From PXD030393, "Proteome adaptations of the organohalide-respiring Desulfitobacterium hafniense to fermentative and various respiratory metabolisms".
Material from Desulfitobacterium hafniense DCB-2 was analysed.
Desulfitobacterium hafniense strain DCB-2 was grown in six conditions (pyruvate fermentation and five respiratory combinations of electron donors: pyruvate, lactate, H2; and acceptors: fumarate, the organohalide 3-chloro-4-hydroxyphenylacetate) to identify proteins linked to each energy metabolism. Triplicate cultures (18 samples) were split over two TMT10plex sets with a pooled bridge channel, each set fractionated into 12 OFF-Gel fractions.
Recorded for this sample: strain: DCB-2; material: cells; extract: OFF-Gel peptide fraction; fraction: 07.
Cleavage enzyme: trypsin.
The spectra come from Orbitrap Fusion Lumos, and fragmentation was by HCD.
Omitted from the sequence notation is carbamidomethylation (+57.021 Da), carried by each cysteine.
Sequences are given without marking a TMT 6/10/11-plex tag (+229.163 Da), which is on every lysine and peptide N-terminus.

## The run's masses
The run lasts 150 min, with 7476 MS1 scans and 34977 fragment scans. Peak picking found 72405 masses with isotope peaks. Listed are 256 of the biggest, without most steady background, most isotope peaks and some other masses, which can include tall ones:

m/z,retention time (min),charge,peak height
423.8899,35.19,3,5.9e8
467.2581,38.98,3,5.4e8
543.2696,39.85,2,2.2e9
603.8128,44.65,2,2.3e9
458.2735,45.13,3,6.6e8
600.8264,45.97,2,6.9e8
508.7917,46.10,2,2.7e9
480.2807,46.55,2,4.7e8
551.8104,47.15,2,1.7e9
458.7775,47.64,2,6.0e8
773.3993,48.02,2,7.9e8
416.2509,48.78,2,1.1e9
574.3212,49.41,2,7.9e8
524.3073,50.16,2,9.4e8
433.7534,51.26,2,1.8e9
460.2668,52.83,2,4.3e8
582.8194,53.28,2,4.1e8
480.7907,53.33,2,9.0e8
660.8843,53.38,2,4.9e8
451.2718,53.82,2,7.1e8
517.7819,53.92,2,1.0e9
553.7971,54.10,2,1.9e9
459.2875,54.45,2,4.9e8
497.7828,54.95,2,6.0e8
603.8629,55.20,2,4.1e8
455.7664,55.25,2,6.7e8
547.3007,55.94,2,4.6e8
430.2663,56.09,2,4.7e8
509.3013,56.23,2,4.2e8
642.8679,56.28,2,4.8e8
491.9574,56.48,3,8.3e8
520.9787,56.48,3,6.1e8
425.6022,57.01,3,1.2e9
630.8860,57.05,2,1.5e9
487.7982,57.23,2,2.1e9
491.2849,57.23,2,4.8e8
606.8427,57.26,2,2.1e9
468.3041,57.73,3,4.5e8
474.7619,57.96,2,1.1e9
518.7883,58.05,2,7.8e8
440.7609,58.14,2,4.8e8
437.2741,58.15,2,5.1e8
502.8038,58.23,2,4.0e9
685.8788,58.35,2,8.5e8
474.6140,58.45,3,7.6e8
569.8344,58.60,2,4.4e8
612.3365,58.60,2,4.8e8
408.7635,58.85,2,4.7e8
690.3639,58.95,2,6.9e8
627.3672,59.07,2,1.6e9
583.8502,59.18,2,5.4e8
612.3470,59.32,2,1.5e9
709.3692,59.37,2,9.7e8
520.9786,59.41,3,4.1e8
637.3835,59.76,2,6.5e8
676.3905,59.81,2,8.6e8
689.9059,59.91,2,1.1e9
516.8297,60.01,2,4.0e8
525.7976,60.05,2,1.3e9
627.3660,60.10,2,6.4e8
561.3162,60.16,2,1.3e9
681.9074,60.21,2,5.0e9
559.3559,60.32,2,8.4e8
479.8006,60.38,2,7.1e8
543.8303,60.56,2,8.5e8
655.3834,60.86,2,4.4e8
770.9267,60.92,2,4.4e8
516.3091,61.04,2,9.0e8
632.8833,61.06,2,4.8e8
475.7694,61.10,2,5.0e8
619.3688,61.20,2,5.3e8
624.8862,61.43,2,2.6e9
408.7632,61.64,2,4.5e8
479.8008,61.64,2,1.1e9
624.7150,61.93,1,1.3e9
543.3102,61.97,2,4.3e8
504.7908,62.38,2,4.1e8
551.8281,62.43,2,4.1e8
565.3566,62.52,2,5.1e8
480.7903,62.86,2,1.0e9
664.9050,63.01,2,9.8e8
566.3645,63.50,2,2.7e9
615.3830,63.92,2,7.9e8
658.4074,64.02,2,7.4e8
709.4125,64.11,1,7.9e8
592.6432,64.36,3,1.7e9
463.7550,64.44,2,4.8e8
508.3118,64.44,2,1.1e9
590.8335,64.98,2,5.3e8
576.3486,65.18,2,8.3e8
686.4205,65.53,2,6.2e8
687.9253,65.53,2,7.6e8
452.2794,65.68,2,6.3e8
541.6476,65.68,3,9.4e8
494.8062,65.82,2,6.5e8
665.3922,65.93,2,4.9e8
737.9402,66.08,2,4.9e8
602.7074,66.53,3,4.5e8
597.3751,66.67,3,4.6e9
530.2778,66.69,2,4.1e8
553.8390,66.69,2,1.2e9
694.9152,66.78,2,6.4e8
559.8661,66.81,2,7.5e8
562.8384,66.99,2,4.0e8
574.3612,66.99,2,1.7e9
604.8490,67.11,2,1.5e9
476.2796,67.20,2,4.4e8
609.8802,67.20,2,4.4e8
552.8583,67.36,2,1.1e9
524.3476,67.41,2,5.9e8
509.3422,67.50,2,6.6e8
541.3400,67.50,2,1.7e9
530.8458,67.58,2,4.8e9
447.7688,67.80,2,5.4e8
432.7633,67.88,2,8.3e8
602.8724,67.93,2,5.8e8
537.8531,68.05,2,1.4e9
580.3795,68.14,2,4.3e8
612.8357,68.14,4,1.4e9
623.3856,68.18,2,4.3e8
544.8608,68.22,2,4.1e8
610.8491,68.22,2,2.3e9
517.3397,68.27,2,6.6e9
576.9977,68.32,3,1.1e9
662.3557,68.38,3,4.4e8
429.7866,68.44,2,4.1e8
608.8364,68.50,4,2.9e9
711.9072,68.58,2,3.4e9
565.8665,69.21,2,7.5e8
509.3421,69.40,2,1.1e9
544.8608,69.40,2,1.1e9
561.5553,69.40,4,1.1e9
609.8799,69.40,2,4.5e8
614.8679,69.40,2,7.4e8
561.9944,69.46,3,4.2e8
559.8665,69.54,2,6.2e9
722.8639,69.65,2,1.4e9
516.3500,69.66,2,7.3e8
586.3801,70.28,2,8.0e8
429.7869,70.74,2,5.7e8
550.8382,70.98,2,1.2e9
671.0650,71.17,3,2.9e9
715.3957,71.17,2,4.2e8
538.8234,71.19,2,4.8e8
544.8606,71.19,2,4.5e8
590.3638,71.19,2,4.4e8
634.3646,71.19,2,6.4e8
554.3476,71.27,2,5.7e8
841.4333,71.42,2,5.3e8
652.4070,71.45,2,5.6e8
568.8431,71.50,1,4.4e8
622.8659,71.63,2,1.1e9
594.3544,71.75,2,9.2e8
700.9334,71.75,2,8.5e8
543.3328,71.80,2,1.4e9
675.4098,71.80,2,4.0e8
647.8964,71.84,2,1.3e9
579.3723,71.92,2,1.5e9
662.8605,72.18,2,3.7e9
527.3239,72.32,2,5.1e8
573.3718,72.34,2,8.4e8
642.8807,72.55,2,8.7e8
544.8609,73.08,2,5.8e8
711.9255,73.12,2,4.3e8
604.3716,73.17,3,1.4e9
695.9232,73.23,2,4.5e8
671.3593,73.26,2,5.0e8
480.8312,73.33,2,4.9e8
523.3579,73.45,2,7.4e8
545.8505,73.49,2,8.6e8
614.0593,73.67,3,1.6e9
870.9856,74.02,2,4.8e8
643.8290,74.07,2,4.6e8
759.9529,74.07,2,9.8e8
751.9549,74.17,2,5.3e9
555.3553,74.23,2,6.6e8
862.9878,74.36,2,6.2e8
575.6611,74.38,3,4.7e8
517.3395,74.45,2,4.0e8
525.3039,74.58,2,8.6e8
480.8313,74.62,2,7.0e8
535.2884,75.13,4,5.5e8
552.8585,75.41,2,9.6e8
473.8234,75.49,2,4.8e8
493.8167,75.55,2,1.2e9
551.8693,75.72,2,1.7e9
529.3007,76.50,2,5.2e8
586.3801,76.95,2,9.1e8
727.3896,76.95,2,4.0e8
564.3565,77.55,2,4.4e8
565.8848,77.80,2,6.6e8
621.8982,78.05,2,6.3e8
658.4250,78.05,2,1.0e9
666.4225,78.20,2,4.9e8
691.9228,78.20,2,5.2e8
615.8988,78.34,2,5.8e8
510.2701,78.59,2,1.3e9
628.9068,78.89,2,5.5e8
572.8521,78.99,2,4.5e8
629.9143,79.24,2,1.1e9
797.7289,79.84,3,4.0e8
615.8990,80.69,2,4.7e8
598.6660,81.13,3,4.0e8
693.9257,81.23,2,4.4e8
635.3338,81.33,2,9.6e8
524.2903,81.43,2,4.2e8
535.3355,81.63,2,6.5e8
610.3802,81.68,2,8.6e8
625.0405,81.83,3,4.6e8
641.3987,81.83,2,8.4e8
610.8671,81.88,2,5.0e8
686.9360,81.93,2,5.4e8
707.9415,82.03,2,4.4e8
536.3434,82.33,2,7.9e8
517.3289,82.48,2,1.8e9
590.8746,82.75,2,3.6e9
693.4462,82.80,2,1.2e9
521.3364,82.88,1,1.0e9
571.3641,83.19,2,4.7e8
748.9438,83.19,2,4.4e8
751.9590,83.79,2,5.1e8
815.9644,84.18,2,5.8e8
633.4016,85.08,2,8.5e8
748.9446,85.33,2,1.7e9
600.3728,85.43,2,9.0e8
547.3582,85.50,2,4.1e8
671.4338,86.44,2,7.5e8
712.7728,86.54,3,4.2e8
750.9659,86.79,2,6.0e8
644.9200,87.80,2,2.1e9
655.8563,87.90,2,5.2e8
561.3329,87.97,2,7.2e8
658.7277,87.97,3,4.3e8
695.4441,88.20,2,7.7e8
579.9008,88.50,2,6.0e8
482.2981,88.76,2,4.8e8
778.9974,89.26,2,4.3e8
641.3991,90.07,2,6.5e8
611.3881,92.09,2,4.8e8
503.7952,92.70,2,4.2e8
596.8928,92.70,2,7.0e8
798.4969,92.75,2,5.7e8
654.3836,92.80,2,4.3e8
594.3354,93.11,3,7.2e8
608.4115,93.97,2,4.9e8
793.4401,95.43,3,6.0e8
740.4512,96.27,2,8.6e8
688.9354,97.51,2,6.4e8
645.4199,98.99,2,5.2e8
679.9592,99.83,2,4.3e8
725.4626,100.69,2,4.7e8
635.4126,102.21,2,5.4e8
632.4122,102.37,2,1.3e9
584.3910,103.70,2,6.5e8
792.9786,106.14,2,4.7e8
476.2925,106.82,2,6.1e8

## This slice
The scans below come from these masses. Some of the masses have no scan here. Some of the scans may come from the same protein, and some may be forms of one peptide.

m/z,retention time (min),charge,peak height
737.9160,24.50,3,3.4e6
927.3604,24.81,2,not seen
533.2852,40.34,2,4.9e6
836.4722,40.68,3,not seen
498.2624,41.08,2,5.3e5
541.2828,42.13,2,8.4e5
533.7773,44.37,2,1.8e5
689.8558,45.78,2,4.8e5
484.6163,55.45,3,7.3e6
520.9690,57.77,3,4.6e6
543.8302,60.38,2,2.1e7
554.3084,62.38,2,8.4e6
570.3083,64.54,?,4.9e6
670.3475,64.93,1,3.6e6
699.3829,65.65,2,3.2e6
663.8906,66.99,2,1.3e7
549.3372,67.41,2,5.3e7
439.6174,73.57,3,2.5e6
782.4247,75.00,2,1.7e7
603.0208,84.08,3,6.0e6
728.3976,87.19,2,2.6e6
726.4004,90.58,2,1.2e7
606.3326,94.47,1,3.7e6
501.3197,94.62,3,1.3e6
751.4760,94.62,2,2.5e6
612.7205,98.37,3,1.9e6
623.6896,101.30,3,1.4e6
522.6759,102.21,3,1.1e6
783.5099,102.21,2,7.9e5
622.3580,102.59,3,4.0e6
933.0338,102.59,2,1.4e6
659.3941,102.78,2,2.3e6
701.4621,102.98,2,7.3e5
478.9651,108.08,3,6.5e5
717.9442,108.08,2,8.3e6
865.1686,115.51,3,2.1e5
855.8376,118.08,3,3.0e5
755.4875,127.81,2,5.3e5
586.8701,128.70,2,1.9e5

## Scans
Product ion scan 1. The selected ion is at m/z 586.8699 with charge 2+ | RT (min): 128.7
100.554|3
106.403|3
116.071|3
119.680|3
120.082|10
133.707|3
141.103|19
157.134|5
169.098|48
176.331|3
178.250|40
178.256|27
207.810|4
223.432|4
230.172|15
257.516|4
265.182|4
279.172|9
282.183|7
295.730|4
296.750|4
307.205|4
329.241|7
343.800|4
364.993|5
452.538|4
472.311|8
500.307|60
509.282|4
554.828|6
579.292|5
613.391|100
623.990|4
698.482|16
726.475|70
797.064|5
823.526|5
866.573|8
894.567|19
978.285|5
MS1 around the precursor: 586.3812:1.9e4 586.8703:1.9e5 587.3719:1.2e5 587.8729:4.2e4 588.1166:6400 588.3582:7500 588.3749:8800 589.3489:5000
Possible sequences:
1. VGNLLPAIF (0.99)
Source protein: DUF554 domain-containing protein (Dhaf_4952, B8G0K8)
Peak labels: immonium F (120.082) | internal-PA-CO (141.103) | internal-PA (169.098) | intact tag (230.172) | y2 (279.172) | internal-LPA (282.183) | b1 (329.241) | a3 (472.311) | b3 (500.307) | b4 (613.391) | a5 (698.482) | b5 (726.475) | b6 (823.526) | a7 (866.573) | b7 (894.567)

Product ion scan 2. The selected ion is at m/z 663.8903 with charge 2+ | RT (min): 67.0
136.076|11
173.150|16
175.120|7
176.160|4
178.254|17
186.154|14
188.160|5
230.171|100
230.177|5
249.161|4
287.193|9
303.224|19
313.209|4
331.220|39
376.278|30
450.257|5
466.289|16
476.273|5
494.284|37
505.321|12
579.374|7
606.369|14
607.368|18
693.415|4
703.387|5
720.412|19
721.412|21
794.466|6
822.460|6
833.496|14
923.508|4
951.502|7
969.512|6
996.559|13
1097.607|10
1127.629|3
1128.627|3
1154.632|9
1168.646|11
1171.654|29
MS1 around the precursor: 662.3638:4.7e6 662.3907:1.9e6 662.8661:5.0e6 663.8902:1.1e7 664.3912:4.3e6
Possible sequences:
1. TYLNTEK (0.99)
Source protein: Arylsulfotransferase (Dhaf_0171, B8FZF6)
Peak labels: immonium Y (136.076) | intact tag (230.171) | a1 (303.224) | b1 (331.220) | y1 (376.278) | a2 (466.289) | b2-H2O (476.273) | b2 (494.284) | y2 (505.321) | a3 (579.374) | y3 (606.369) | b3 (607.368) | a4 (693.415) | y4 (720.412) | b4 (721.412) | a5 (794.466) | b5 (822.460) | y5 (833.496) | a6 (923.508) | b6 (951.502) | y6 (996.559)

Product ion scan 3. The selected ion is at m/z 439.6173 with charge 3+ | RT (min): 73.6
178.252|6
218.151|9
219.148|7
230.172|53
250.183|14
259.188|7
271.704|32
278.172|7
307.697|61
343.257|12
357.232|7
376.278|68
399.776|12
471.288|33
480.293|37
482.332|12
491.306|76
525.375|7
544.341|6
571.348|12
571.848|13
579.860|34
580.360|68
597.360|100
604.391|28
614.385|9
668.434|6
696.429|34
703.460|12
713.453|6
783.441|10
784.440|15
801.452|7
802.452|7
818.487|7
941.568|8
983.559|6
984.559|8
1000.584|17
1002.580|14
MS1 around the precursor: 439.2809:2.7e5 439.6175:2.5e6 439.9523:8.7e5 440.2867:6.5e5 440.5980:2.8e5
Possible sequences:
1. LRDVIN[+0.9840]K (0.99)
Source protein: Radical SAM domain protein (Dhaf_4341, B8FUS6)
Peak labels: intact tag (230.172) | b2++ (250.183) | b3++ (307.697) | b1 (343.257) | b4++ (357.232) | y1 (376.278) | b6++ (471.288) | b2-NH3 (482.332) | y2 (491.306) | b3-NH3 (597.360) | y3 (604.391) | b3 (614.385) | b4-NH3 (696.429) | y4 (703.460) | b4 (713.453) | y5 (818.487) | b6 (941.568)

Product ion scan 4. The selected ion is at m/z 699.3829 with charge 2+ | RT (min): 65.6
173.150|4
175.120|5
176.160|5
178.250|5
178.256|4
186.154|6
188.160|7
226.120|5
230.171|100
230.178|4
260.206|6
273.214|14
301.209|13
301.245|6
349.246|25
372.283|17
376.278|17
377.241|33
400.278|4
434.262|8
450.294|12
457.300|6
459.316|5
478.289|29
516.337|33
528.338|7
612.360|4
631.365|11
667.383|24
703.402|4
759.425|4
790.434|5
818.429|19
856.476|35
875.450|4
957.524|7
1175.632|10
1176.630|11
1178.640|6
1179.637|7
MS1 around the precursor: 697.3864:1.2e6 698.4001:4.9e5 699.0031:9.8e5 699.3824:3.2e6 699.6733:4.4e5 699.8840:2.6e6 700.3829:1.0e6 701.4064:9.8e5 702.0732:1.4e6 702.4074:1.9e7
Possible sequences:
1. FTPQDGM[+15.9949]K (0.99)
Source protein: Exodeoxyribonuclease 7 large subunit (xseA, Q24V00)
Peak labels: intact tag (230.171) | a1 (349.246) | y1 (376.278) | b1 (377.241) | a2 (450.294) | y2-CH4SO (459.316) | b2 (478.289) | y3-CH4SO (516.337) | y4-CH4SO (631.365) | precursor-CH4SO++ (667.383) | b4 (703.402) | y5-CH4SO (759.425) | a5 (790.434) | b5 (818.429) | y6-CH4SO (856.476) | b6 (875.450) | y7-CH4SO (957.524)

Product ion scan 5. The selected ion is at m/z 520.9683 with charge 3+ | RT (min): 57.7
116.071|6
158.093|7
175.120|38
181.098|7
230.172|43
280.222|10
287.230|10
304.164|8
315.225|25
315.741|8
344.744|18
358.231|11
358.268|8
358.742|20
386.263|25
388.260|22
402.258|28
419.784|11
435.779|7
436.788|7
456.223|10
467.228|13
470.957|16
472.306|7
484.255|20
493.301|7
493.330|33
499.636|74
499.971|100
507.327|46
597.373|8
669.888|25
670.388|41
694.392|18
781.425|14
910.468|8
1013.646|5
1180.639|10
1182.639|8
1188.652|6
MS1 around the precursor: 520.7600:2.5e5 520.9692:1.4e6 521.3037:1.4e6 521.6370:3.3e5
Possible sequences:
1. KESPLPM[+15.9949]ER (0.90)
2. KESPLP[+15.9949]MER (0.05)
Too few site-determining ions to place the modification firmly.
Source protein: Flagellar biosynthesis protein FlhF (Dhaf_4133, B8FTQ0)
Peak labels, assuming the first: y1-NH3 (158.093) | y1 (175.120) | intact tag (230.172) | y2 (304.164) | b2++ (358.742) | b3++ (402.258) | y4-CH4SO (484.255) | precursor-CH4SO+++ (499.636) | precursor-CH4SO+++ isotope (499.971) | b5++ (507.327) | y6-CH4SO (694.392) | y7-CH4SO (781.425) | y8-CH4SO (910.468) | b5 (1013.646)

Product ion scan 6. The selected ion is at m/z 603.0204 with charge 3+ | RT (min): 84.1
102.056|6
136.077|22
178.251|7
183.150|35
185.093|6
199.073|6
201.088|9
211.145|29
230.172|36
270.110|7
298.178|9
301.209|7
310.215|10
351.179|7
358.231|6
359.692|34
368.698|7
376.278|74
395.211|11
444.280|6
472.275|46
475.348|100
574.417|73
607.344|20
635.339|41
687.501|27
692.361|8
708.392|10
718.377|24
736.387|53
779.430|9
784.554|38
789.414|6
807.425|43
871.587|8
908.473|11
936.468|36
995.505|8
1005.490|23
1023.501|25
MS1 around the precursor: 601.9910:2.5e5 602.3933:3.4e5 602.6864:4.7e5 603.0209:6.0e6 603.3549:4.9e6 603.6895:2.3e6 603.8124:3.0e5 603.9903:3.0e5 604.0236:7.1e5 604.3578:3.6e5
Possible sequences:
1. AGNYTAESPLVVK (0.99)
Source protein: Arylsulfotransferase (Dhaf_0171, B8FZF6)
Peak labels: immonium E (102.056) | immonium Y (136.077) | internal-PL-CO (183.150) | internal-SP (185.093) | internal-AE (201.088) | internal-PL (211.145) | intact tag (230.172) | internal-SPL (298.178) | b1 (301.209) | internal-PLV (310.215) | b2 (358.231) | y1 (376.278) | a3 (444.280) | b3 (472.275) | y2 (475.348) | y3 (574.417) | a4 (607.344) | b4 (635.339) | y4 (687.501) | a5 (708.392) | b5-H2O (718.377) | b5 (736.387) | a6 (779.430) | y5 (784.554) | b6-H2O (789.414) | b6 (807.425) | y6 (871.587) | a7 (908.473) | b7 (936.468) | a8 (995.505) | b8-H2O (1005.490) | b8 (1023.501)

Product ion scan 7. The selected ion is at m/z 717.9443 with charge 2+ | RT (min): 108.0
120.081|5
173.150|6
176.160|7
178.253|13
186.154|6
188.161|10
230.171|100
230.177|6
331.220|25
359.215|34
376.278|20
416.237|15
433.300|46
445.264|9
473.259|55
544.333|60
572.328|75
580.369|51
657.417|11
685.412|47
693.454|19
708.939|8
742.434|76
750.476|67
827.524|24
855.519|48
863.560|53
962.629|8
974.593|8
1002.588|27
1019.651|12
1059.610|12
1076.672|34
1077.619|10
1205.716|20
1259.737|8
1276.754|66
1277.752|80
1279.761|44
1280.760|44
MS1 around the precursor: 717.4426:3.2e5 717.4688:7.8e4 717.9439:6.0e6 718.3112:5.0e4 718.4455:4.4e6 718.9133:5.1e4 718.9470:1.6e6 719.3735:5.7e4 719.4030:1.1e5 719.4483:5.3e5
Possible sequences:
1. EGGVLGLFGK (0.99)
Source protein: Flagellar biosynthesis protein FlhF (Dhaf_4133, B8FTQ0)
Peak labels: immonium F (120.081) | intact tag (230.171) | a1 (331.220) | b1 (359.215) | y1 (376.278) | b2 (416.237) | y2 (433.300) | a3 (445.264) | b3 (473.259) | a4 (544.333) | b4 (572.328) | y3 (580.369) | a5 (657.417) | b5 (685.412) | y4 (693.454) | precursor-H2O++ (708.939) | b6 (742.434) | y5 (750.476) | a7 (827.524) | b7 (855.519) | y6 (863.560) | y7 (962.629) | a8 (974.593) | b8 (1002.588) | y8 (1019.651) | b9 (1059.610) | y9 (1076.672)

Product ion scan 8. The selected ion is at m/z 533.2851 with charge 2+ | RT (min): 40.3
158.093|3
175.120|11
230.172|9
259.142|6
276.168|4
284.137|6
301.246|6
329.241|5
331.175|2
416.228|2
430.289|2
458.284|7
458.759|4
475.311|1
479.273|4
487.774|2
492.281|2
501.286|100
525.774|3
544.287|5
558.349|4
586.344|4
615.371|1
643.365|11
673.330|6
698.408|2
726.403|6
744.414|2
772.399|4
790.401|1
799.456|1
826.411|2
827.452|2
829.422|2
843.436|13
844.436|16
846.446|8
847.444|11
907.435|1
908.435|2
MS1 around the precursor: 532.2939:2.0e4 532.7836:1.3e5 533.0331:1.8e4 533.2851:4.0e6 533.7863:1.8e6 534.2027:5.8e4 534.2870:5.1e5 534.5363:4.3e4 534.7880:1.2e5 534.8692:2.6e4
Possible sequences:
1. VEQGM[+15.9949]TR (0.99)
Source protein: Exodeoxyribonuclease 7 large subunit (xseA, Q24V00)
Peak labels: y1-NH3 (158.093) | y1 (175.120) | intact tag (230.172) | y2-NH3 (259.142) | y2 (276.168) | a1 (301.246) | b1 (329.241) | y4-CH4SO (416.228) | a2 (430.289) | b2 (458.284) | precursor-CH4SO++ (501.286) | y5-CH4SO (544.287) | a3 (558.349) | b3 (586.344) | a4 (615.371) | b4 (643.365) | y6-CH4SO (673.330) | b5-CH4SO (726.403) | b5 (790.401) | b6-CH4SO (827.452)

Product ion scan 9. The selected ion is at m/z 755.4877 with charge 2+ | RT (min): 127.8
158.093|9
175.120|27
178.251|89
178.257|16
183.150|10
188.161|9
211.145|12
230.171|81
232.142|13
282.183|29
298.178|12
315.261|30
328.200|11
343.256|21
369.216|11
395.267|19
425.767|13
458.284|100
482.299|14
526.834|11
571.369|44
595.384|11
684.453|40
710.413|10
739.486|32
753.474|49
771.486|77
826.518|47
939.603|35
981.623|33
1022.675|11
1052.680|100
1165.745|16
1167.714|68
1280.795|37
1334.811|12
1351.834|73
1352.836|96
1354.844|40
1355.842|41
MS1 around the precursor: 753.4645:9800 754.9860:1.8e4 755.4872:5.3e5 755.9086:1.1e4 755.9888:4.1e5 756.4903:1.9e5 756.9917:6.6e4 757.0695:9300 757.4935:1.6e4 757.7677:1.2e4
Possible sequences:
1. LDLLSPLAILGR (0.99)
Source protein: Exodeoxyribonuclease 7 large subunit (xseA, Q24V00)
Peak labels: y1-NH3 (158.093) | y1 (175.120) | internal-PL-CO (183.150) | internal-PL (211.145) | intact tag (230.171) | y2 (232.142) | internal-PLA (282.183) | internal-LSP (298.178) | a1 (315.261) | y3-NH3 (328.200) | b1 (343.256) | internal-SPLA (369.216) | internal-PLAI (395.267) | b2 (458.284) | b3 (571.369) | b4 (684.453) | y7 (739.486) | b5-H2O (753.474) | b5 (771.486) | y8 (826.518) | y9 (939.603) | b7 (981.623) | y10 (1052.680) | b9 (1165.745) | y11 (1167.714)

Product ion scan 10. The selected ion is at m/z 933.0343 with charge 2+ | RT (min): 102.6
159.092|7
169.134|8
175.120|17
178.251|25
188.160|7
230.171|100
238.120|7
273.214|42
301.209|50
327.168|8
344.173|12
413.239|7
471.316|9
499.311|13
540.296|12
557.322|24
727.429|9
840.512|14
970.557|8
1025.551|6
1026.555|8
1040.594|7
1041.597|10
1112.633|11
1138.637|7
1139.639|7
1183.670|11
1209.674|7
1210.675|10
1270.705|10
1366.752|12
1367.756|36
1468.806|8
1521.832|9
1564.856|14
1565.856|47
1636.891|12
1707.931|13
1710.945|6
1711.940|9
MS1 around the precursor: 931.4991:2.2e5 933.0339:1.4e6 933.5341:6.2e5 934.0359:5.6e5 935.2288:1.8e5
Possible sequences:
1. APTPSAAAELAVPVWR (0.99)
Source protein: Exodeoxyribonuclease 7 large subunit (xseA, Q24V00)
Peak labels: immonium W (159.092) | y1 (175.120) | intact tag (230.171) | a1 (273.214) | b1 (301.209) | internal-PSAA (327.168) | y2-NH3 (344.173) | internal-ELAV (413.239) | a3 (471.316) | b3 (499.311) | y4-NH3 (540.296) | y4 (557.322) | y6 (727.429) | y7 (840.512) | b9 (1025.551) | b9 isotope (1026.555) | y9 (1040.594) | b10 (1138.637) | b10 isotope (1139.639) | b11 (1209.674) | b11 isotope (1210.675) | y13 (1366.752) | y15 (1564.856)

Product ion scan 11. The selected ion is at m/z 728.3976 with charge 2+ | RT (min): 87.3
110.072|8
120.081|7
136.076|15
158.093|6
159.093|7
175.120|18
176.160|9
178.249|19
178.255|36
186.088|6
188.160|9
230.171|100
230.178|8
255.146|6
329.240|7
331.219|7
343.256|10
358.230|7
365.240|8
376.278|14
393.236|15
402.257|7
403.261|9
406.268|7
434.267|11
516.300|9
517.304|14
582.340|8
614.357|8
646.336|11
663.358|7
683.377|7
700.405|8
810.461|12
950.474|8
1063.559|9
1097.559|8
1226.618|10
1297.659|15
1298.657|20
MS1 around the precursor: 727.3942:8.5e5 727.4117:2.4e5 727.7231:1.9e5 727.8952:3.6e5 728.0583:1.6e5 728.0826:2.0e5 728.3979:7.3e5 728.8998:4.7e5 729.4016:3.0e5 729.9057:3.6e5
Possible sequences:
1. YLGTEW[+3.9949]NAIR (0.85)
Source protein: Radical SAM domain protein (Dhaf_4341, B8FUS6)
Peak labels: immonium Y (136.076) | y1-NH3 (158.093) | immonium W (159.093) | y1 (175.120) | intact tag (230.171) | a1 (365.240) | b1 (393.236) | y5-NH3 (646.336) | y5 (663.358) | y8 (950.474) | y9 (1063.559) | b7 (1097.559)

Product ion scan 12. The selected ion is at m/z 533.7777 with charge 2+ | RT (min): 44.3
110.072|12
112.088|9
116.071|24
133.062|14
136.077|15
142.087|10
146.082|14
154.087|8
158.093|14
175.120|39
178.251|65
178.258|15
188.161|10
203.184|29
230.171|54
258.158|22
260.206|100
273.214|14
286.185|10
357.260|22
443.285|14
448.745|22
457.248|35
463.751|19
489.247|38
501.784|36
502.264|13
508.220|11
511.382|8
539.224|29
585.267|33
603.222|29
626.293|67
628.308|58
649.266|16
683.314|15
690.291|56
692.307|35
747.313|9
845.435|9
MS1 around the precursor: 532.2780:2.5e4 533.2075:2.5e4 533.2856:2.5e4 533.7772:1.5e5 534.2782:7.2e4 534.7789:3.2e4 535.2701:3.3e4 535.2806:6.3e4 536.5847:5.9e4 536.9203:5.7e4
Possible sequences: no confident match

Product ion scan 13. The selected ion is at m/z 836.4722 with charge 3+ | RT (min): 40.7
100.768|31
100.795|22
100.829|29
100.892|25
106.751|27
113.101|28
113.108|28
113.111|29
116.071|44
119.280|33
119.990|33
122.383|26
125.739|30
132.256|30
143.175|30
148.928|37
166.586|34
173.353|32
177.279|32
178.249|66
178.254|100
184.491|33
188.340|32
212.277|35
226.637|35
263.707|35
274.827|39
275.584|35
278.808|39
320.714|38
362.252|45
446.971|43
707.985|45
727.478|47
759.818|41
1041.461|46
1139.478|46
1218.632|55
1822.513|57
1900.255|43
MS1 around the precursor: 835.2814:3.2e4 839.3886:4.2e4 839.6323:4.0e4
Possible sequences: none found

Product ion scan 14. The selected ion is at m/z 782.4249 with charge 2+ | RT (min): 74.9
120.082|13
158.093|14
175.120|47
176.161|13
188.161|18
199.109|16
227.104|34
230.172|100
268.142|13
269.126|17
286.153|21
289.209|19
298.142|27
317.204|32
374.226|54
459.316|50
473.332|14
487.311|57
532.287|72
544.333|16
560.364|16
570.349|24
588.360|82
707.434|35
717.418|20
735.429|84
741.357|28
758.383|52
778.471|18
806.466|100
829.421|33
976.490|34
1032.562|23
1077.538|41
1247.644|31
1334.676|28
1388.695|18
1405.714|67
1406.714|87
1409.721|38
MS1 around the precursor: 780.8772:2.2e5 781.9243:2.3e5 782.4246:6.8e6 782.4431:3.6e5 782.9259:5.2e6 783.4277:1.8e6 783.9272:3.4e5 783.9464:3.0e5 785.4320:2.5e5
Possible sequences:
1. SGLTFAPEAGTQR (0.99)
Source protein: Radical SAM domain protein (Dhaf_4341, B8FUS6)
Peak labels: immonium F (120.082) | y1-NH3 (158.093) | y1 (175.120) | internal-PE-CO (199.109) | internal-PE (227.104) | intact tag (230.172) | y2-NH3 (286.153) | a1 (289.209) | internal-APE (298.142) | b1 (317.204) | b2 (374.226) | a3 (459.316) | b3 (487.311) | y5 (532.287) | a4 (560.364) | b4-H2O (570.349) | b4 (588.360) | a5 (707.434) | b5-H2O (717.418) | b5 (735.429) | y7-NH3 (741.357) | y7 (758.383) | a6 (778.471) | b6 (806.466) | y8 (829.421) | y9 (976.490) | b8 (1032.562) | y10 (1077.538) | y12 (1247.644)

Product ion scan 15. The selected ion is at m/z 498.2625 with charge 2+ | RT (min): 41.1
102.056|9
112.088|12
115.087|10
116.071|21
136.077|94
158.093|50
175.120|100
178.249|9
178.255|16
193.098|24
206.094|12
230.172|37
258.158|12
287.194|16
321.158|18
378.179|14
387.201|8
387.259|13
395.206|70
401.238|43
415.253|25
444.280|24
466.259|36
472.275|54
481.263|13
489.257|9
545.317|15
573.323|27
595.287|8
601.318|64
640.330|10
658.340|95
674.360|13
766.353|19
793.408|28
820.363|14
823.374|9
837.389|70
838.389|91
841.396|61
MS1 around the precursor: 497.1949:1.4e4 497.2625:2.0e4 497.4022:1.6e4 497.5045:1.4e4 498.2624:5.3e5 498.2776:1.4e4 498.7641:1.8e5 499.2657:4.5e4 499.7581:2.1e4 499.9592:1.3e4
Possible sequences:
1. GNAEGYR (0.99)
Source protein: Carbamoyltransferase (Dhaf_3636, B8FQW6)
Peak labels: immonium E (102.056) | immonium R-NH3 (112.088) | immonium Y (136.077) | y1-NH3 (158.093) | y1 (175.120) | intact tag (230.172) | b1 (287.194) | y2-NH3 (321.158) | y3-NH3 (378.179) | y3 (395.206) | b2 (401.238) | a3 (444.280) | b3 (472.275) | precursor-H2O++ (489.257) | a4 (573.323) | y5 (595.287) | b4 (601.318) | b5-H2O (640.330) | b5 (658.340)

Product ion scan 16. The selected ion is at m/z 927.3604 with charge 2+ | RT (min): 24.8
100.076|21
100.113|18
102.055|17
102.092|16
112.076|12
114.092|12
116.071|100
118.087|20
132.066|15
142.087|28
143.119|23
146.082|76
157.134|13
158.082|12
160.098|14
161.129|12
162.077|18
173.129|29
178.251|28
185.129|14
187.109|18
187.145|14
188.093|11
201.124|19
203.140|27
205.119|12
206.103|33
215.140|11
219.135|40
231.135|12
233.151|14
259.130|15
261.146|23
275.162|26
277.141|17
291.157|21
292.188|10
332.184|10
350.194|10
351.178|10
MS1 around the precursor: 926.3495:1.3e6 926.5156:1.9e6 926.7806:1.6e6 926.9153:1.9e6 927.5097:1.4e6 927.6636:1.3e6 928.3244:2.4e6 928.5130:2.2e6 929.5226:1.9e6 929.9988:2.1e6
Possible sequences: no confident match

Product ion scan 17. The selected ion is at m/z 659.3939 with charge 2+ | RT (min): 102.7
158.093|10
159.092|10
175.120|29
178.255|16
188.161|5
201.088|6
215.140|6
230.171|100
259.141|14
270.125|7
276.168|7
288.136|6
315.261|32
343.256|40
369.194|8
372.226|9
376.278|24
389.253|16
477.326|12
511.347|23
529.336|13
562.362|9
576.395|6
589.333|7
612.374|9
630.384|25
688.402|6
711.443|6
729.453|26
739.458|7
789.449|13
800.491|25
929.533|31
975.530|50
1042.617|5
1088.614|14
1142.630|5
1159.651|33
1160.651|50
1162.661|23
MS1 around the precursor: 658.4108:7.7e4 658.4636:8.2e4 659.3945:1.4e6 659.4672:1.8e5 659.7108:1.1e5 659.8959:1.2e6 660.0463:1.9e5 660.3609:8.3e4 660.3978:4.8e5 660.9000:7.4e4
Possible sequences:
1. IWTVAELTR (0.99)
Source protein: Exodeoxyribonuclease 7 large subunit (xseA, Q24V00)
Peak labels: y1-NH3 (158.093) | immonium W (159.092) | y1 (175.120) | internal-AE (201.088) | internal-LT (215.140) | intact tag (230.171) | y2-NH3 (259.141) | internal-WT-H2O (270.125) | y2 (276.168) | internal-WT (288.136) | a1 (315.261) | b1 (343.256) | y3-NH3 (372.226) | y3 (389.253) | b2 (529.336) | y5 (589.333) | b3-H2O (612.374) | b3 (630.384) | y6 (688.402) | b4-H2O (711.443) | b4 (729.453) | y7 (789.449) | b5 (800.491) | b6 (929.533) | y8 (975.530) | b7 (1042.617)

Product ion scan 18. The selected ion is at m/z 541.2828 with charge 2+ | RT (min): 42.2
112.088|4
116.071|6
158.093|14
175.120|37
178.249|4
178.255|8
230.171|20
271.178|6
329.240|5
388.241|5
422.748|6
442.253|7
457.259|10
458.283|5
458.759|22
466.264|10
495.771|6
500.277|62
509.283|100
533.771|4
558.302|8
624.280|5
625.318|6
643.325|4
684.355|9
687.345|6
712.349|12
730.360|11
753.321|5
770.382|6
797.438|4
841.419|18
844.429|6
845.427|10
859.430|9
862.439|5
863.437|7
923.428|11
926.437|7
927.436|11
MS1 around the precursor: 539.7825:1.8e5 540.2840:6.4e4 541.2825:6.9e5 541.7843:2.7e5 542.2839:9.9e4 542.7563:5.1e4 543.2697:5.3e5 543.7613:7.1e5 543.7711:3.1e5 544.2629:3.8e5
Possible sequences:
1. VEQGM[+31.9898]TR (0.35)
Source protein: Exodeoxyribonuclease 7 large subunit (xseA, Q24V00), if the peptide is right
Peak labels: immonium R-NH3 (112.088) | y1-NH3 (158.093) | y1 (175.120) | intact tag (230.171) | b1 (329.240) | b2 (458.283) | y5 (624.280) | y6 (753.321)

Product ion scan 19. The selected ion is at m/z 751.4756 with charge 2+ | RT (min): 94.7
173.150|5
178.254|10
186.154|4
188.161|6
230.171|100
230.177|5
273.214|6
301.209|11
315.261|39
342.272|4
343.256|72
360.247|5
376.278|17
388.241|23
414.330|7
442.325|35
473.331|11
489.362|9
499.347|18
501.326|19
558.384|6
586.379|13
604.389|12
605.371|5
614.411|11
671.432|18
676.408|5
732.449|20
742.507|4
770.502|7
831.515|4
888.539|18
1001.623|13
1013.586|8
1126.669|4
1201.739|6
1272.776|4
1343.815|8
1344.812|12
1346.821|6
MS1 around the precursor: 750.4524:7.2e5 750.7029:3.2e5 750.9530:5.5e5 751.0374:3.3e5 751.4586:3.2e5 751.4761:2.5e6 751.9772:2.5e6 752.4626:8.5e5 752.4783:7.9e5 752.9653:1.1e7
Possible sequences:
1. ASILGVGGELK (0.99)
Source protein: Carbamoyltransferase (Dhaf_3636, B8FQW6)
Peak labels: intact tag (230.171) | a1 (273.214) | b1 (301.209) | a2 (360.247) | y1 (376.278) | b2 (388.241) | a3 (473.331) | y2 (489.362) | b3 (501.326) | b4 (614.411) | b5 (671.432) | y5 (732.449) | a6 (742.507) | b6 (770.502) | y6 (831.515) | y7 (888.539) | y8 (1001.623) | b9 (1013.586) | b10 (1126.669) | y10 (1201.739)

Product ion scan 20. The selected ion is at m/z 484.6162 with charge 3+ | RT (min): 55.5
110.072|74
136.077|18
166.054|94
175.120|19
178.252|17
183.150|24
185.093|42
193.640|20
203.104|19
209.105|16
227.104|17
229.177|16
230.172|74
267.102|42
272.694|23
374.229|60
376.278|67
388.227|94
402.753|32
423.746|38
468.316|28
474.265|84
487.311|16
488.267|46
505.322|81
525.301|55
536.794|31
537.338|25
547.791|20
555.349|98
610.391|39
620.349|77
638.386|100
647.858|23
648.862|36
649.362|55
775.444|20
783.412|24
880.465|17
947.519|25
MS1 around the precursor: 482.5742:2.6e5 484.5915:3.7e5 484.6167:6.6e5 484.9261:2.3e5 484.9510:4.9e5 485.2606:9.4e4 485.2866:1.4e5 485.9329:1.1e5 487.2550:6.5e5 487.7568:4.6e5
Possible sequences:
1. RVSPYDEK (0.99)
Source protein: Arylsulfotransferase (Dhaf_0171, B8FZF6)
Peak labels: immonium Y (136.077) | b1++ (193.640) | intact tag (230.172) | y1 (376.278) | b2-NH3 (468.316) | b6++ (474.265) | y2-H2O (487.311) | y2 (505.322) | b3-NH3 (555.349) | y3 (620.349) | y4 (783.412) | y5 (880.465) | b6 (947.519)

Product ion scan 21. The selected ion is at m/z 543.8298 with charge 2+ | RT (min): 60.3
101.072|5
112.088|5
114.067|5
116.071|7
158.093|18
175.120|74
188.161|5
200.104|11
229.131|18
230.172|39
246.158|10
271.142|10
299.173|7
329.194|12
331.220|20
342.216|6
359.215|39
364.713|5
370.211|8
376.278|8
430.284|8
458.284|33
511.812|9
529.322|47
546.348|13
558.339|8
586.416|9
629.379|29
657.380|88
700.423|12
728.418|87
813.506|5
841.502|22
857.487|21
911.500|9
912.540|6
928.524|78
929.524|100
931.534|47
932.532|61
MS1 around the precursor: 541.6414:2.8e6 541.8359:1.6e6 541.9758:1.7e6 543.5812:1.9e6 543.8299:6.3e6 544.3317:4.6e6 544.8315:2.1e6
Possible sequences:
1. EVAQAIAR (0.99)
Source protein: Exodeoxyribonuclease 7 large subunit (xseA, Q24V00)
Peak labels: immonium Q (101.072) | immonium R-NH3 (112.088) | y1-NH3 (158.093) | y1 (175.120) | internal-AQ (200.104) | y2-NH3 (229.131) | intact tag (230.172) | y2 (246.158) | internal-AQA (271.142) | internal-VAQ (299.173) | a1 (331.220) | y3-NH3 (342.216) | b1 (359.215) | internal-VAQA (370.211) | y4 (430.284) | b2 (458.284) | b3 (529.322) | y5 (558.339) | y6 (629.379) | b4 (657.380) | a5 (700.423) | b5 (728.418) | a6 (813.506) | b6 (841.502) | b7 (912.540)

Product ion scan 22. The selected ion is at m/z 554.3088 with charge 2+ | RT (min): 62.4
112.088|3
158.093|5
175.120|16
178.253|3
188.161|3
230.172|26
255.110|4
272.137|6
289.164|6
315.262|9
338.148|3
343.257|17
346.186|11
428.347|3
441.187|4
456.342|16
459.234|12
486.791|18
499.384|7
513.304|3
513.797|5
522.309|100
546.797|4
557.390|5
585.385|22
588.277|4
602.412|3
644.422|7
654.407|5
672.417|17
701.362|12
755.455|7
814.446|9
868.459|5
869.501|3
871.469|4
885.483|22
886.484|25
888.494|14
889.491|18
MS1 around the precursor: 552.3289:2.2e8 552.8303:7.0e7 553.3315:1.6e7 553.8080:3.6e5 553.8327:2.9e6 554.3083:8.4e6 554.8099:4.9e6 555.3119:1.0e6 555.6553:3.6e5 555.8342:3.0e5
Possible sequences:
1. LLESM[+15.9949]NR (0.99)
Source protein: Flagellar biosynthesis protein FlhF (Dhaf_4133, B8FTQ0)
Peak labels: immonium R-NH3 (112.088) | y1-NH3 (158.093) | y1 (175.120) | intact tag (230.172) | y2-NH3 (272.137) | y2 (289.164) | a1 (315.262) | b1 (343.257) | a2 (428.347) | b2 (456.342) | y4-CH4SO (459.234) | precursor-CH4SO++ (522.309) | a3 (557.390) | b3 (585.385) | y5-CH4SO (588.277) | a4 (644.422) | b4-H2O (654.407) | b4 (672.417) | y6-CH4SO (701.362) | b5-CH4SO (755.455) | b6-CH4SO (869.501)

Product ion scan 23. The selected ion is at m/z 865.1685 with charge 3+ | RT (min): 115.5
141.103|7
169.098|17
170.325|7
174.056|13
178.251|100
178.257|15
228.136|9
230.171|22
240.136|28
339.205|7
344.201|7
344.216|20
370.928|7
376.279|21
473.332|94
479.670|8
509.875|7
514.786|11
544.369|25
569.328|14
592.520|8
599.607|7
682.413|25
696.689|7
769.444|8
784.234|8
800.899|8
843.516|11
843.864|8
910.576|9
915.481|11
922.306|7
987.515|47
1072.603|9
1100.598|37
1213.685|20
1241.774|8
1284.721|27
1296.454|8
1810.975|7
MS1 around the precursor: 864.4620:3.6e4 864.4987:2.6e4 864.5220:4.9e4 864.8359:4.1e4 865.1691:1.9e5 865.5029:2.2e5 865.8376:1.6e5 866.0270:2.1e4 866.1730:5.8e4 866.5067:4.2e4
Possible sequences:
1. NPQISW[+31.9898]ILAPAAVQGELAPK (0.90)
Source protein: Exodeoxyribonuclease 7 large subunit (xseA, Q24V00)
Peak labels: internal-AP-CO (141.103) | internal-AP (169.098) | internal-VQ (228.136) | intact tag (230.171) | internal-APA (240.136) | internal-PQI (339.205) | b1 (344.216) | y1 (376.279) | y2 (473.332) | y3 (544.369) | b3 (569.328) | b4 (682.413) | b5 (769.444) | y6 (843.516) | b6 (987.515) | a7 (1072.603) | b7 (1100.598) | b8 (1213.685) | b9 (1284.721)

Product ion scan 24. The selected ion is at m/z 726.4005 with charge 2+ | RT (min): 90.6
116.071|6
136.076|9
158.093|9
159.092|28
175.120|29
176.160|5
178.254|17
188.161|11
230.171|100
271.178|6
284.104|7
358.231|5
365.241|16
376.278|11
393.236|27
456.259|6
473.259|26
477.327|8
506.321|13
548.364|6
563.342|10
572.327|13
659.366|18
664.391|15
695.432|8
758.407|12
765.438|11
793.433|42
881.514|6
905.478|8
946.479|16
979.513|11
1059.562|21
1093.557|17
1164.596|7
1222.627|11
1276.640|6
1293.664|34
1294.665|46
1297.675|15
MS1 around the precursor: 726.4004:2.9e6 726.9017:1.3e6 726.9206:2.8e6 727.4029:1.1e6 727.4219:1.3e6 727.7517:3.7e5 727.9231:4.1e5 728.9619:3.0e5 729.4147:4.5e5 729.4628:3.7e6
Relative to scan 11, the neutral mass is about 3.99 Da lighter. The peaks in common include scan 11's b1 and y1. Shifted by that mass: scan 11's b7 to 1093.557, y5 to 659.366, y8 to 946.479, y9 to 1059.562.
Possible sequences:
1. YLGTEWNAIR (0.99)
Source protein: Radical SAM domain protein (Dhaf_4341, B8FUS6)
Peak labels: immonium Y (136.076) | y1-NH3 (158.093) | immonium W (159.092) | y1 (175.120) | intact tag (230.171) | y2-NH3 (271.178) | a1 (365.241) | b1 (393.236) | y4-NH3 (456.259) | b2 (506.321) | b3 (563.342) | y5 (659.366) | b4 (664.391) | a5 (765.438) | b5 (793.433) | y8 (946.479) | b6 (979.513) | y9 (1059.562) | b7 (1093.557) | b8 (1164.596)
Apparently also in the isolation window: QDVWFATK/2 at m/z 726.92, with y1 (376.278) | b2 (473.259) | y2 (477.327) | y3 (548.364) | b3 (572.327) | y4 (695.432) | b4 (758.407) | y5 (881.514) | b5 (905.478)

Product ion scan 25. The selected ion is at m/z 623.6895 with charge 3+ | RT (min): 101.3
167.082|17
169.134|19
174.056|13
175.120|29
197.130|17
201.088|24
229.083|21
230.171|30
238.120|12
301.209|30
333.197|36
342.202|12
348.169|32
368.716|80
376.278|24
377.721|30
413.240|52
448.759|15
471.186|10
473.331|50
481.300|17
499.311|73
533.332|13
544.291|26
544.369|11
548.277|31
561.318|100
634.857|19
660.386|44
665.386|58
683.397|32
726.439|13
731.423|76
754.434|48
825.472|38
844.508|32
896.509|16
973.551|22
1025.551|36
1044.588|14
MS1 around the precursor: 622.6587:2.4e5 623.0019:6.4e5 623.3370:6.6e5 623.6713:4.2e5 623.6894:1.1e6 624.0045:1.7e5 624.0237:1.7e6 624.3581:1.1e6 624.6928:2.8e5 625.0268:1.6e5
Compared with scan 10, the neutral mass is about 3.99 Da heavier. The peaks in common include that scan's b1, b3, b9 and y1. Moved by the same mass: scan 10's y4 to 561.318, y6 to 731.423, y7 to 844.508, y9 to 1044.588.
Possible sequences:
1. APTPSAAAELAVPVW[+3.9949]R (0.90)
Source protein: Exodeoxyribonuclease 7 large subunit (xseA, Q24V00)
Peak labels: internal-VP-CO (169.134) | y1 (175.120) | internal-VP (197.130) | internal-AE (201.088) | intact tag (230.171) | b1 (301.209) | y2-NH3 (348.169) | internal-ELAV (413.240) | b3-H2O (481.300) | b3 (499.311) | y4-NH3 (544.291) | y4 (561.318) | y5 (660.386) | b5-H2O (665.386) | b5 (683.397) | a6 (726.439) | y6 (731.423) | b6 (754.434) | b7 (825.472) | y7 (844.508) | b8 (896.509) | y8 (973.551) | b9 (1025.551) | y9 (1044.588)

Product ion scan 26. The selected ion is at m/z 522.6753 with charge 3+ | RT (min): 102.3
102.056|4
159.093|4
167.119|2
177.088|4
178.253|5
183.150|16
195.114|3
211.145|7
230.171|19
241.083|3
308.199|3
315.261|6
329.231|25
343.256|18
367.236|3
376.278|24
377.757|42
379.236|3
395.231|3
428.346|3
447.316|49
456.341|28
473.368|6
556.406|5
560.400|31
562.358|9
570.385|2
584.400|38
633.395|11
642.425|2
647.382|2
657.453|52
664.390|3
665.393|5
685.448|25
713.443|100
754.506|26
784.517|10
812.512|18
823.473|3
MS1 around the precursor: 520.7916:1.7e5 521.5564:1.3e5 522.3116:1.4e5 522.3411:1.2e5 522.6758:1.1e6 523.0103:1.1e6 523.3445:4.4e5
Possible sequences:
1. LLQEVPPLAK (0.99)
Source protein: Carbamoyltransferase (Dhaf_3636, B8FQW6)
Peak labels: immonium E (102.056) | internal-PP-CO (167.119) | internal-PL-CO (183.150) | internal-PP (195.114) | internal-PL (211.145) | intact tag (230.171) | internal-PPL (308.199) | a1 (315.261) | y4++ (329.231) | b1 (343.256) | y1 (376.278) | y5++ (377.757) | internal-PPLA (379.236) | a2 (428.346) | y2 (447.316) | b2 (456.341) | a3 (556.406) | y3 (560.400) | b3 (584.400) | y4 (657.453) | a4 (685.448) | b4 (713.443) | y5 (754.506) | a5 (784.517) | b5 (812.512)

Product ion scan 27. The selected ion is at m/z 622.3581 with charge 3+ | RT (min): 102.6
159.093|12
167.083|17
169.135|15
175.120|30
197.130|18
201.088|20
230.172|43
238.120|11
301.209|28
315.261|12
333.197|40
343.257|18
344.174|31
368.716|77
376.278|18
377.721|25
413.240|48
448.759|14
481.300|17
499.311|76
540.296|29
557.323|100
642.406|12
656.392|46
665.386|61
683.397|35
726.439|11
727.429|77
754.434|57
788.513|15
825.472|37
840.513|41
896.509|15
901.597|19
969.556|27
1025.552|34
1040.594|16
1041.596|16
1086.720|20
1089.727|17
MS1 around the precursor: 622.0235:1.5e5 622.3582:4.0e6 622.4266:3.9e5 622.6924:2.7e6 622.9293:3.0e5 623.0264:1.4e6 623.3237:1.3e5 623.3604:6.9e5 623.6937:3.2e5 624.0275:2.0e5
Same neutral mass as scan 10, in a different charge state and at about the same time. The peaks in common include that scan's b1, b3, b9, y1, y4, y6, y7 and y9.
Possible sequences:
1. APTPSAAAELAVPVWR (0.99)
Source protein: Exodeoxyribonuclease 7 large subunit (xseA, Q24V00)
Peak labels: immonium W (159.093) | internal-VP-CO (169.135) | y1 (175.120) | internal-VP (197.130) | internal-AE (201.088) | intact tag (230.172) | b1 (301.209) | y2-NH3 (344.174) | internal-ELAV (413.240) | b3-H2O (481.300) | b3 (499.311) | y4-NH3 (540.296) | y4 (557.323) | y5 (656.392) | b5-H2O (665.386) | b5 (683.397) | a6 (726.439) | y6 (727.429) | b6 (754.434) | b7 (825.472) | y7 (840.513) | b8 (896.509) | y8 (969.556) | b9 (1025.552) | y9 (1040.594) | y9 isotope (1041.596)

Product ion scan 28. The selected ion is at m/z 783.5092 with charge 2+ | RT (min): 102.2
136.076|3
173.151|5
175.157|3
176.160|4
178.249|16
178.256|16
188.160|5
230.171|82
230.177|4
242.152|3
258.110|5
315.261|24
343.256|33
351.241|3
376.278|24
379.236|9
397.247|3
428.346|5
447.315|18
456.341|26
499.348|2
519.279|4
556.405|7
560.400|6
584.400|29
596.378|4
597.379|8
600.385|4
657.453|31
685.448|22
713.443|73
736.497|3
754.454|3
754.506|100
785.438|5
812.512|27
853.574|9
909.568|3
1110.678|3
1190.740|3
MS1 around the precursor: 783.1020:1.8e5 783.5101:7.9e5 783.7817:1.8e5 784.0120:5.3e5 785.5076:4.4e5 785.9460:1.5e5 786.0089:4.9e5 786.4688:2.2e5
The same neutral mass as scan 26, in a different charge state and at about the same time. Shared peaks include that scan's b3, b4, b5, y1, y2, y3, y4 and y5.
Possible sequences:
1. LLQEVPPLAK (0.99)
Source protein: Carbamoyltransferase (Dhaf_3636, B8FQW6)
Peak labels: intact tag (230.171) | internal-LQ (242.152) | internal-QE (258.110) | a1 (315.261) | b1 (343.256) | y1 (376.278) | internal-PPLA (379.236) | a2 (428.346) | y2 (447.315) | b2 (456.341) | a3 (556.405) | y3 (560.400) | b3 (584.400) | y4 (657.453) | a4 (685.448) | b4 (713.443) | y5 (754.506) | b5 (812.512) | y6 (853.574) | b6 (909.568) | y8 (1110.678) | b9 (1190.740)

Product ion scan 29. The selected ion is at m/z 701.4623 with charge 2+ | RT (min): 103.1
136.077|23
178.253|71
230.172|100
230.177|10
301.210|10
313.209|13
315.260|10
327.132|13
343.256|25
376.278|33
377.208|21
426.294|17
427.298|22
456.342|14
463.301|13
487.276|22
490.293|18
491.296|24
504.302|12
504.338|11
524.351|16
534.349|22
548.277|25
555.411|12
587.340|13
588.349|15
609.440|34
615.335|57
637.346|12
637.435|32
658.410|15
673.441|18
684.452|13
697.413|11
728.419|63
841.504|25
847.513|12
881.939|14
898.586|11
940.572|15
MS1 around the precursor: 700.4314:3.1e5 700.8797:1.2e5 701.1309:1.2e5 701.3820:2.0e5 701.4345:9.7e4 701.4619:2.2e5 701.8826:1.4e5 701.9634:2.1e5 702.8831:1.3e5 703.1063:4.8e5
Possible sequences:
1. LLVELTQK (0.99)
Source protein: Diguanylate cyclase (Dhaf_4666, B8FXR2)
Peak labels: intact tag (230.172) | a1 (315.260) | b1 (343.256) | y1 (376.278) | b2 (456.342) | y2 (504.338) | b3 (555.411) | b4 (684.452) | y5 (847.513) | b6 (898.586)

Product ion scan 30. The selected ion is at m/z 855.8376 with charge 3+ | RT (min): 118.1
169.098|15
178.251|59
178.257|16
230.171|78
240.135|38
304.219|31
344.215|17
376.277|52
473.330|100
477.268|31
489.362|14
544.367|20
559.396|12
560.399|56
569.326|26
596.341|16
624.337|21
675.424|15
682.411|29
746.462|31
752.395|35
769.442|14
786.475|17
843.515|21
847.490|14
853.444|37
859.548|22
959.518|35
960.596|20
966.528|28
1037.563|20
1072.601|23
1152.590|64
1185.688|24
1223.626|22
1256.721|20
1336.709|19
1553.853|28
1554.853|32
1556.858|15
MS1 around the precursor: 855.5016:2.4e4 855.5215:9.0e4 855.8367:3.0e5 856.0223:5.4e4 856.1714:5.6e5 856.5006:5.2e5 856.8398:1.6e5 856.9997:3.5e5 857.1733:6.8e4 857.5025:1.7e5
Relative to scan 23, the neutral mass is about 27.99 Da lighter. Shared peaks include scan 23's b1, b3, b4, b5, y1, y2, y3 and y6. Shifted by that mass: that scan's b6 to 959.518, b7 to 1072.601, b8 to 1185.688, b9 to 1256.721.
Possible sequences:
1. NPQISW[+3.9949]ILAPAAVQGELAPK (0.90)
Source protein: Exodeoxyribonuclease 7 large subunit (xseA, Q24V00)
Peak labels: intact tag (230.171) | internal-APA (240.135) | b1 (344.215) | y1 (376.277) | y2 (473.330) | y3 (544.367) | b3 (569.326) | b4 (682.411) | b5 (769.442) | y6 (843.515) | b6 (959.518) | b7 (1072.601) | b8 (1185.688) | b9 (1256.721)

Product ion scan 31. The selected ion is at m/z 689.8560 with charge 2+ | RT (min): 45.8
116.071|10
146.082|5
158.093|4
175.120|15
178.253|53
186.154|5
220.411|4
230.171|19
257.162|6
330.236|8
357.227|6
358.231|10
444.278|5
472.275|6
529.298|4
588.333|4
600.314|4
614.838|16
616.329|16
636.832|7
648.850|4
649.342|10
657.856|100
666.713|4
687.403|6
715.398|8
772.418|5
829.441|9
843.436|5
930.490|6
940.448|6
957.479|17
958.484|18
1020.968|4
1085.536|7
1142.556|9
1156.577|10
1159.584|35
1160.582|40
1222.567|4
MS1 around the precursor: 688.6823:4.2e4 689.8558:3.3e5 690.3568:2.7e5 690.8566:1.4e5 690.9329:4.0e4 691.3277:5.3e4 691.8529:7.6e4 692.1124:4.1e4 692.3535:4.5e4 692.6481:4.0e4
Possible sequences:
1. QNGSVGGEM[+15.9949]VR (0.99)
Source protein: Small, acid-soluble spore protein, alpha/beta type (Dhaf_1547, B8FP72)
Peak labels: y1-NH3 (158.093) | y1 (175.120) | intact tag (230.171) | y2-NH3 (257.162) | a1 (330.236) | y3-CH4SO (357.227) | b1 (358.231) | a2 (444.278) | b2 (472.275) | b3 (529.298) | a4 (588.333) | y6-CH4SO (600.314) | b4 (616.329) | precursor-CH4SO++ (657.856) | a5 (687.403) | b5 (715.398) | b6 (772.418) | b7 (829.441) | y9-CH4SO (843.436) | a8 (930.490) | y10-CH4SO (957.479) | b8 (958.484)

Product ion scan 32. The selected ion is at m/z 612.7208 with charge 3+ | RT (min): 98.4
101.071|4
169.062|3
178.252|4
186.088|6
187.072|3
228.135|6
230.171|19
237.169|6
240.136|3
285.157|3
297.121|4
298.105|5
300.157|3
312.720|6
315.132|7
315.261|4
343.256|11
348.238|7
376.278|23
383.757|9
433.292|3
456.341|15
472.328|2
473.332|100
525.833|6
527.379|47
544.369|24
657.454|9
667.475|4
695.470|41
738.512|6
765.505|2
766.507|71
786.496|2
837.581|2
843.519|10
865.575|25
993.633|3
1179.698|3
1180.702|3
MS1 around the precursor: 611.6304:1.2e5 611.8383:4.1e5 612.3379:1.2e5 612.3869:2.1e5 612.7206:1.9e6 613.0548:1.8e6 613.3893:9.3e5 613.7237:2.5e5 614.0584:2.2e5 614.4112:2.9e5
Relative to scan 30, the neutral mass is about 729.35 Da lighter. Shared peaks include that scan's y1, y2, y3 and y6. Shifted by that mass: scan 30's b7 to 343.256 (b1 here), b8 to 456.341 (b2 here), b9 to 527.379 (b3 here).
Possible sequences:
1. ILAPAAVQGELAPK (0.99)
Source protein: Exodeoxyribonuclease 7 large subunit (xseA, Q24V00)
Peak labels: immonium Q (101.071) | internal-GE-H2O (169.062) | internal-QG (186.088) | internal-GE (187.072) | internal-VQ (228.135) | intact tag (230.171) | y2++ (237.169) | internal-APA (240.136) | internal-VQG (285.157) | internal-QGE-H2O (297.121) | internal-GEL (300.157) | internal-QGE (315.132) | a1 (315.261) | b1 (343.256) | y1 (376.278) | b2 (456.341) | y2 (473.332) | b3 (527.379) | y3 (544.369) | y4 (657.454) | a5 (667.475) | b5 (695.470) | a6 (738.512) | b6 (766.507) | y5 (786.496) | a7 (837.581) | y6 (843.519) | b7 (865.575) | b8 (993.633) | b10 (1179.698) | b10 isotope (1180.702)

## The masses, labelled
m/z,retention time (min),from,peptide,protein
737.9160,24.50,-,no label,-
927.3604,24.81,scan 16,no label,-
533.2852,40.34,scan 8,VEQGM[+15.9949]TR,xseA
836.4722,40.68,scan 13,no label,-
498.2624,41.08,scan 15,GNAEGYR,Carbamoyltransferase (B8FQW6)
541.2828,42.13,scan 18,VEQGM[+31.9898]TR (only a guess),"xseA, if the peptide is right"
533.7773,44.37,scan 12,no label,-
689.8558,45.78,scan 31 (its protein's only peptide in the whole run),QNGSVGGEM[+15.9949]VR,"Small, acid-soluble spore protein, alpha/beta type (B8FP72) (rests on one peptide)"
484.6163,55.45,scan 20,RVSPYDEK,Arylsulfotransferase (B8FZF6)
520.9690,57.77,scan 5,KESPLPM[+15.9949]ER (site uncertain),Flagellar biosynthesis protein FlhF (B8FTQ0)
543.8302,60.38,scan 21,EVAQAIAR,xseA
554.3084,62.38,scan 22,LLESM[+15.9949]NR,Flagellar biosynthesis protein FlhF (B8FTQ0)
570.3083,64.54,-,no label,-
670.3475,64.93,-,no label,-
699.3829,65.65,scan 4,FTPQDGM[+15.9949]K,xseA
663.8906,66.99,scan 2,TYLNTEK,Arylsulfotransferase (B8FZF6)
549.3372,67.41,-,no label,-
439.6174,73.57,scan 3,LRDVIN[+0.9840]K,Radical SAM domain protein (B8FUS6)
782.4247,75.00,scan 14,SGLTFAPEAGTQR,Radical SAM domain protein (B8FUS6)
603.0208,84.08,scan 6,AGNYTAESPLVVK,Arylsulfotransferase (B8FZF6)
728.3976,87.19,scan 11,YLGTEW[+3.9949]NAIR,Radical SAM domain protein (B8FUS6)
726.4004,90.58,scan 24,YLGTEWNAIR,Radical SAM domain protein (B8FUS6)
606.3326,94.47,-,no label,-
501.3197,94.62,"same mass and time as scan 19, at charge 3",ASILGVGGELK,Carbamoyltransferase (B8FQW6)
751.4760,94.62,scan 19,ASILGVGGELK,Carbamoyltransferase (B8FQW6)
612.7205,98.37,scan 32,ILAPAAVQGELAPK,xseA
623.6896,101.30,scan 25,APTPSAAAELAVPVW[+3.9949]R,xseA
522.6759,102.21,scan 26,LLQEVPPLAK,Carbamoyltransferase (B8FQW6)
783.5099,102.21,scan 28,LLQEVPPLAK,Carbamoyltransferase (B8FQW6)
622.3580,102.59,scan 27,APTPSAAAELAVPVWR,xseA
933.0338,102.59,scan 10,APTPSAAAELAVPVWR,xseA
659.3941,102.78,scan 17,IWTVAELTR,xseA
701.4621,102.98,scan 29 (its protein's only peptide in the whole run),LLVELTQK,Diguanylate cyclase (B8FXR2) (rests on one peptide)
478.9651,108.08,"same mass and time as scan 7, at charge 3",EGGVLGLFGK,Flagellar biosynthesis protein FlhF (B8FTQ0)
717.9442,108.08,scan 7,EGGVLGLFGK,Flagellar biosynthesis protein FlhF (B8FTQ0)
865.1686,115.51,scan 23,NPQISW[+31.9898]ILAPAAVQGELAPK,xseA
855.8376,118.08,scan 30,NPQISW[+3.9949]ILAPAAVQGELAPK,xseA
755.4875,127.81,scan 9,LDLLSPLAILGR,xseA
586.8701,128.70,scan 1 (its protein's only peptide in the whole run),VGNLLPAIF,DUF554 domain-containing protein (B8G0K8) (rests on one peptide)

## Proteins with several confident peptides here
- Scans 2, 6 and 20: 3 peptides of Arylsulfotransferase (Dhaf_0171, B8FZF6). These scans cover residues 3-9, 28-40 and 491-498 of its 626 residues.
- Scans 3, 11, 14 and 24: 3 peptides of Radical SAM domain protein (Dhaf_4341, B8FUS6). These scans cover residues 26-35 and 369-388 of its 618 residues.
- Scans 4, 8, 9, 10, 17, 21, 23, 25, 27, 30 and 32: 8 peptides of Exodeoxyribonuclease 7 large subunit (xseA, Q24V00). These scans cover residues 7-15, 73-80, 165-192, 254-269, 327-333 and 349-360 of its 406 residues. Scan 18 may belong here too.
- Scans 5, 7 and 22: 3 peptides of Flagellar biosynthesis protein FlhF (Dhaf_4133, B8FTQ0). These scans cover residues 36-45, 79-87 and 130-136 of its 412 residues.
- Scans 15, 19, 26 and 28: 3 peptides of Carbamoyltransferase (Dhaf_3636, B8FQW6). These scans cover residues 58-67, 394-404 and 520-526 of its 758 residues.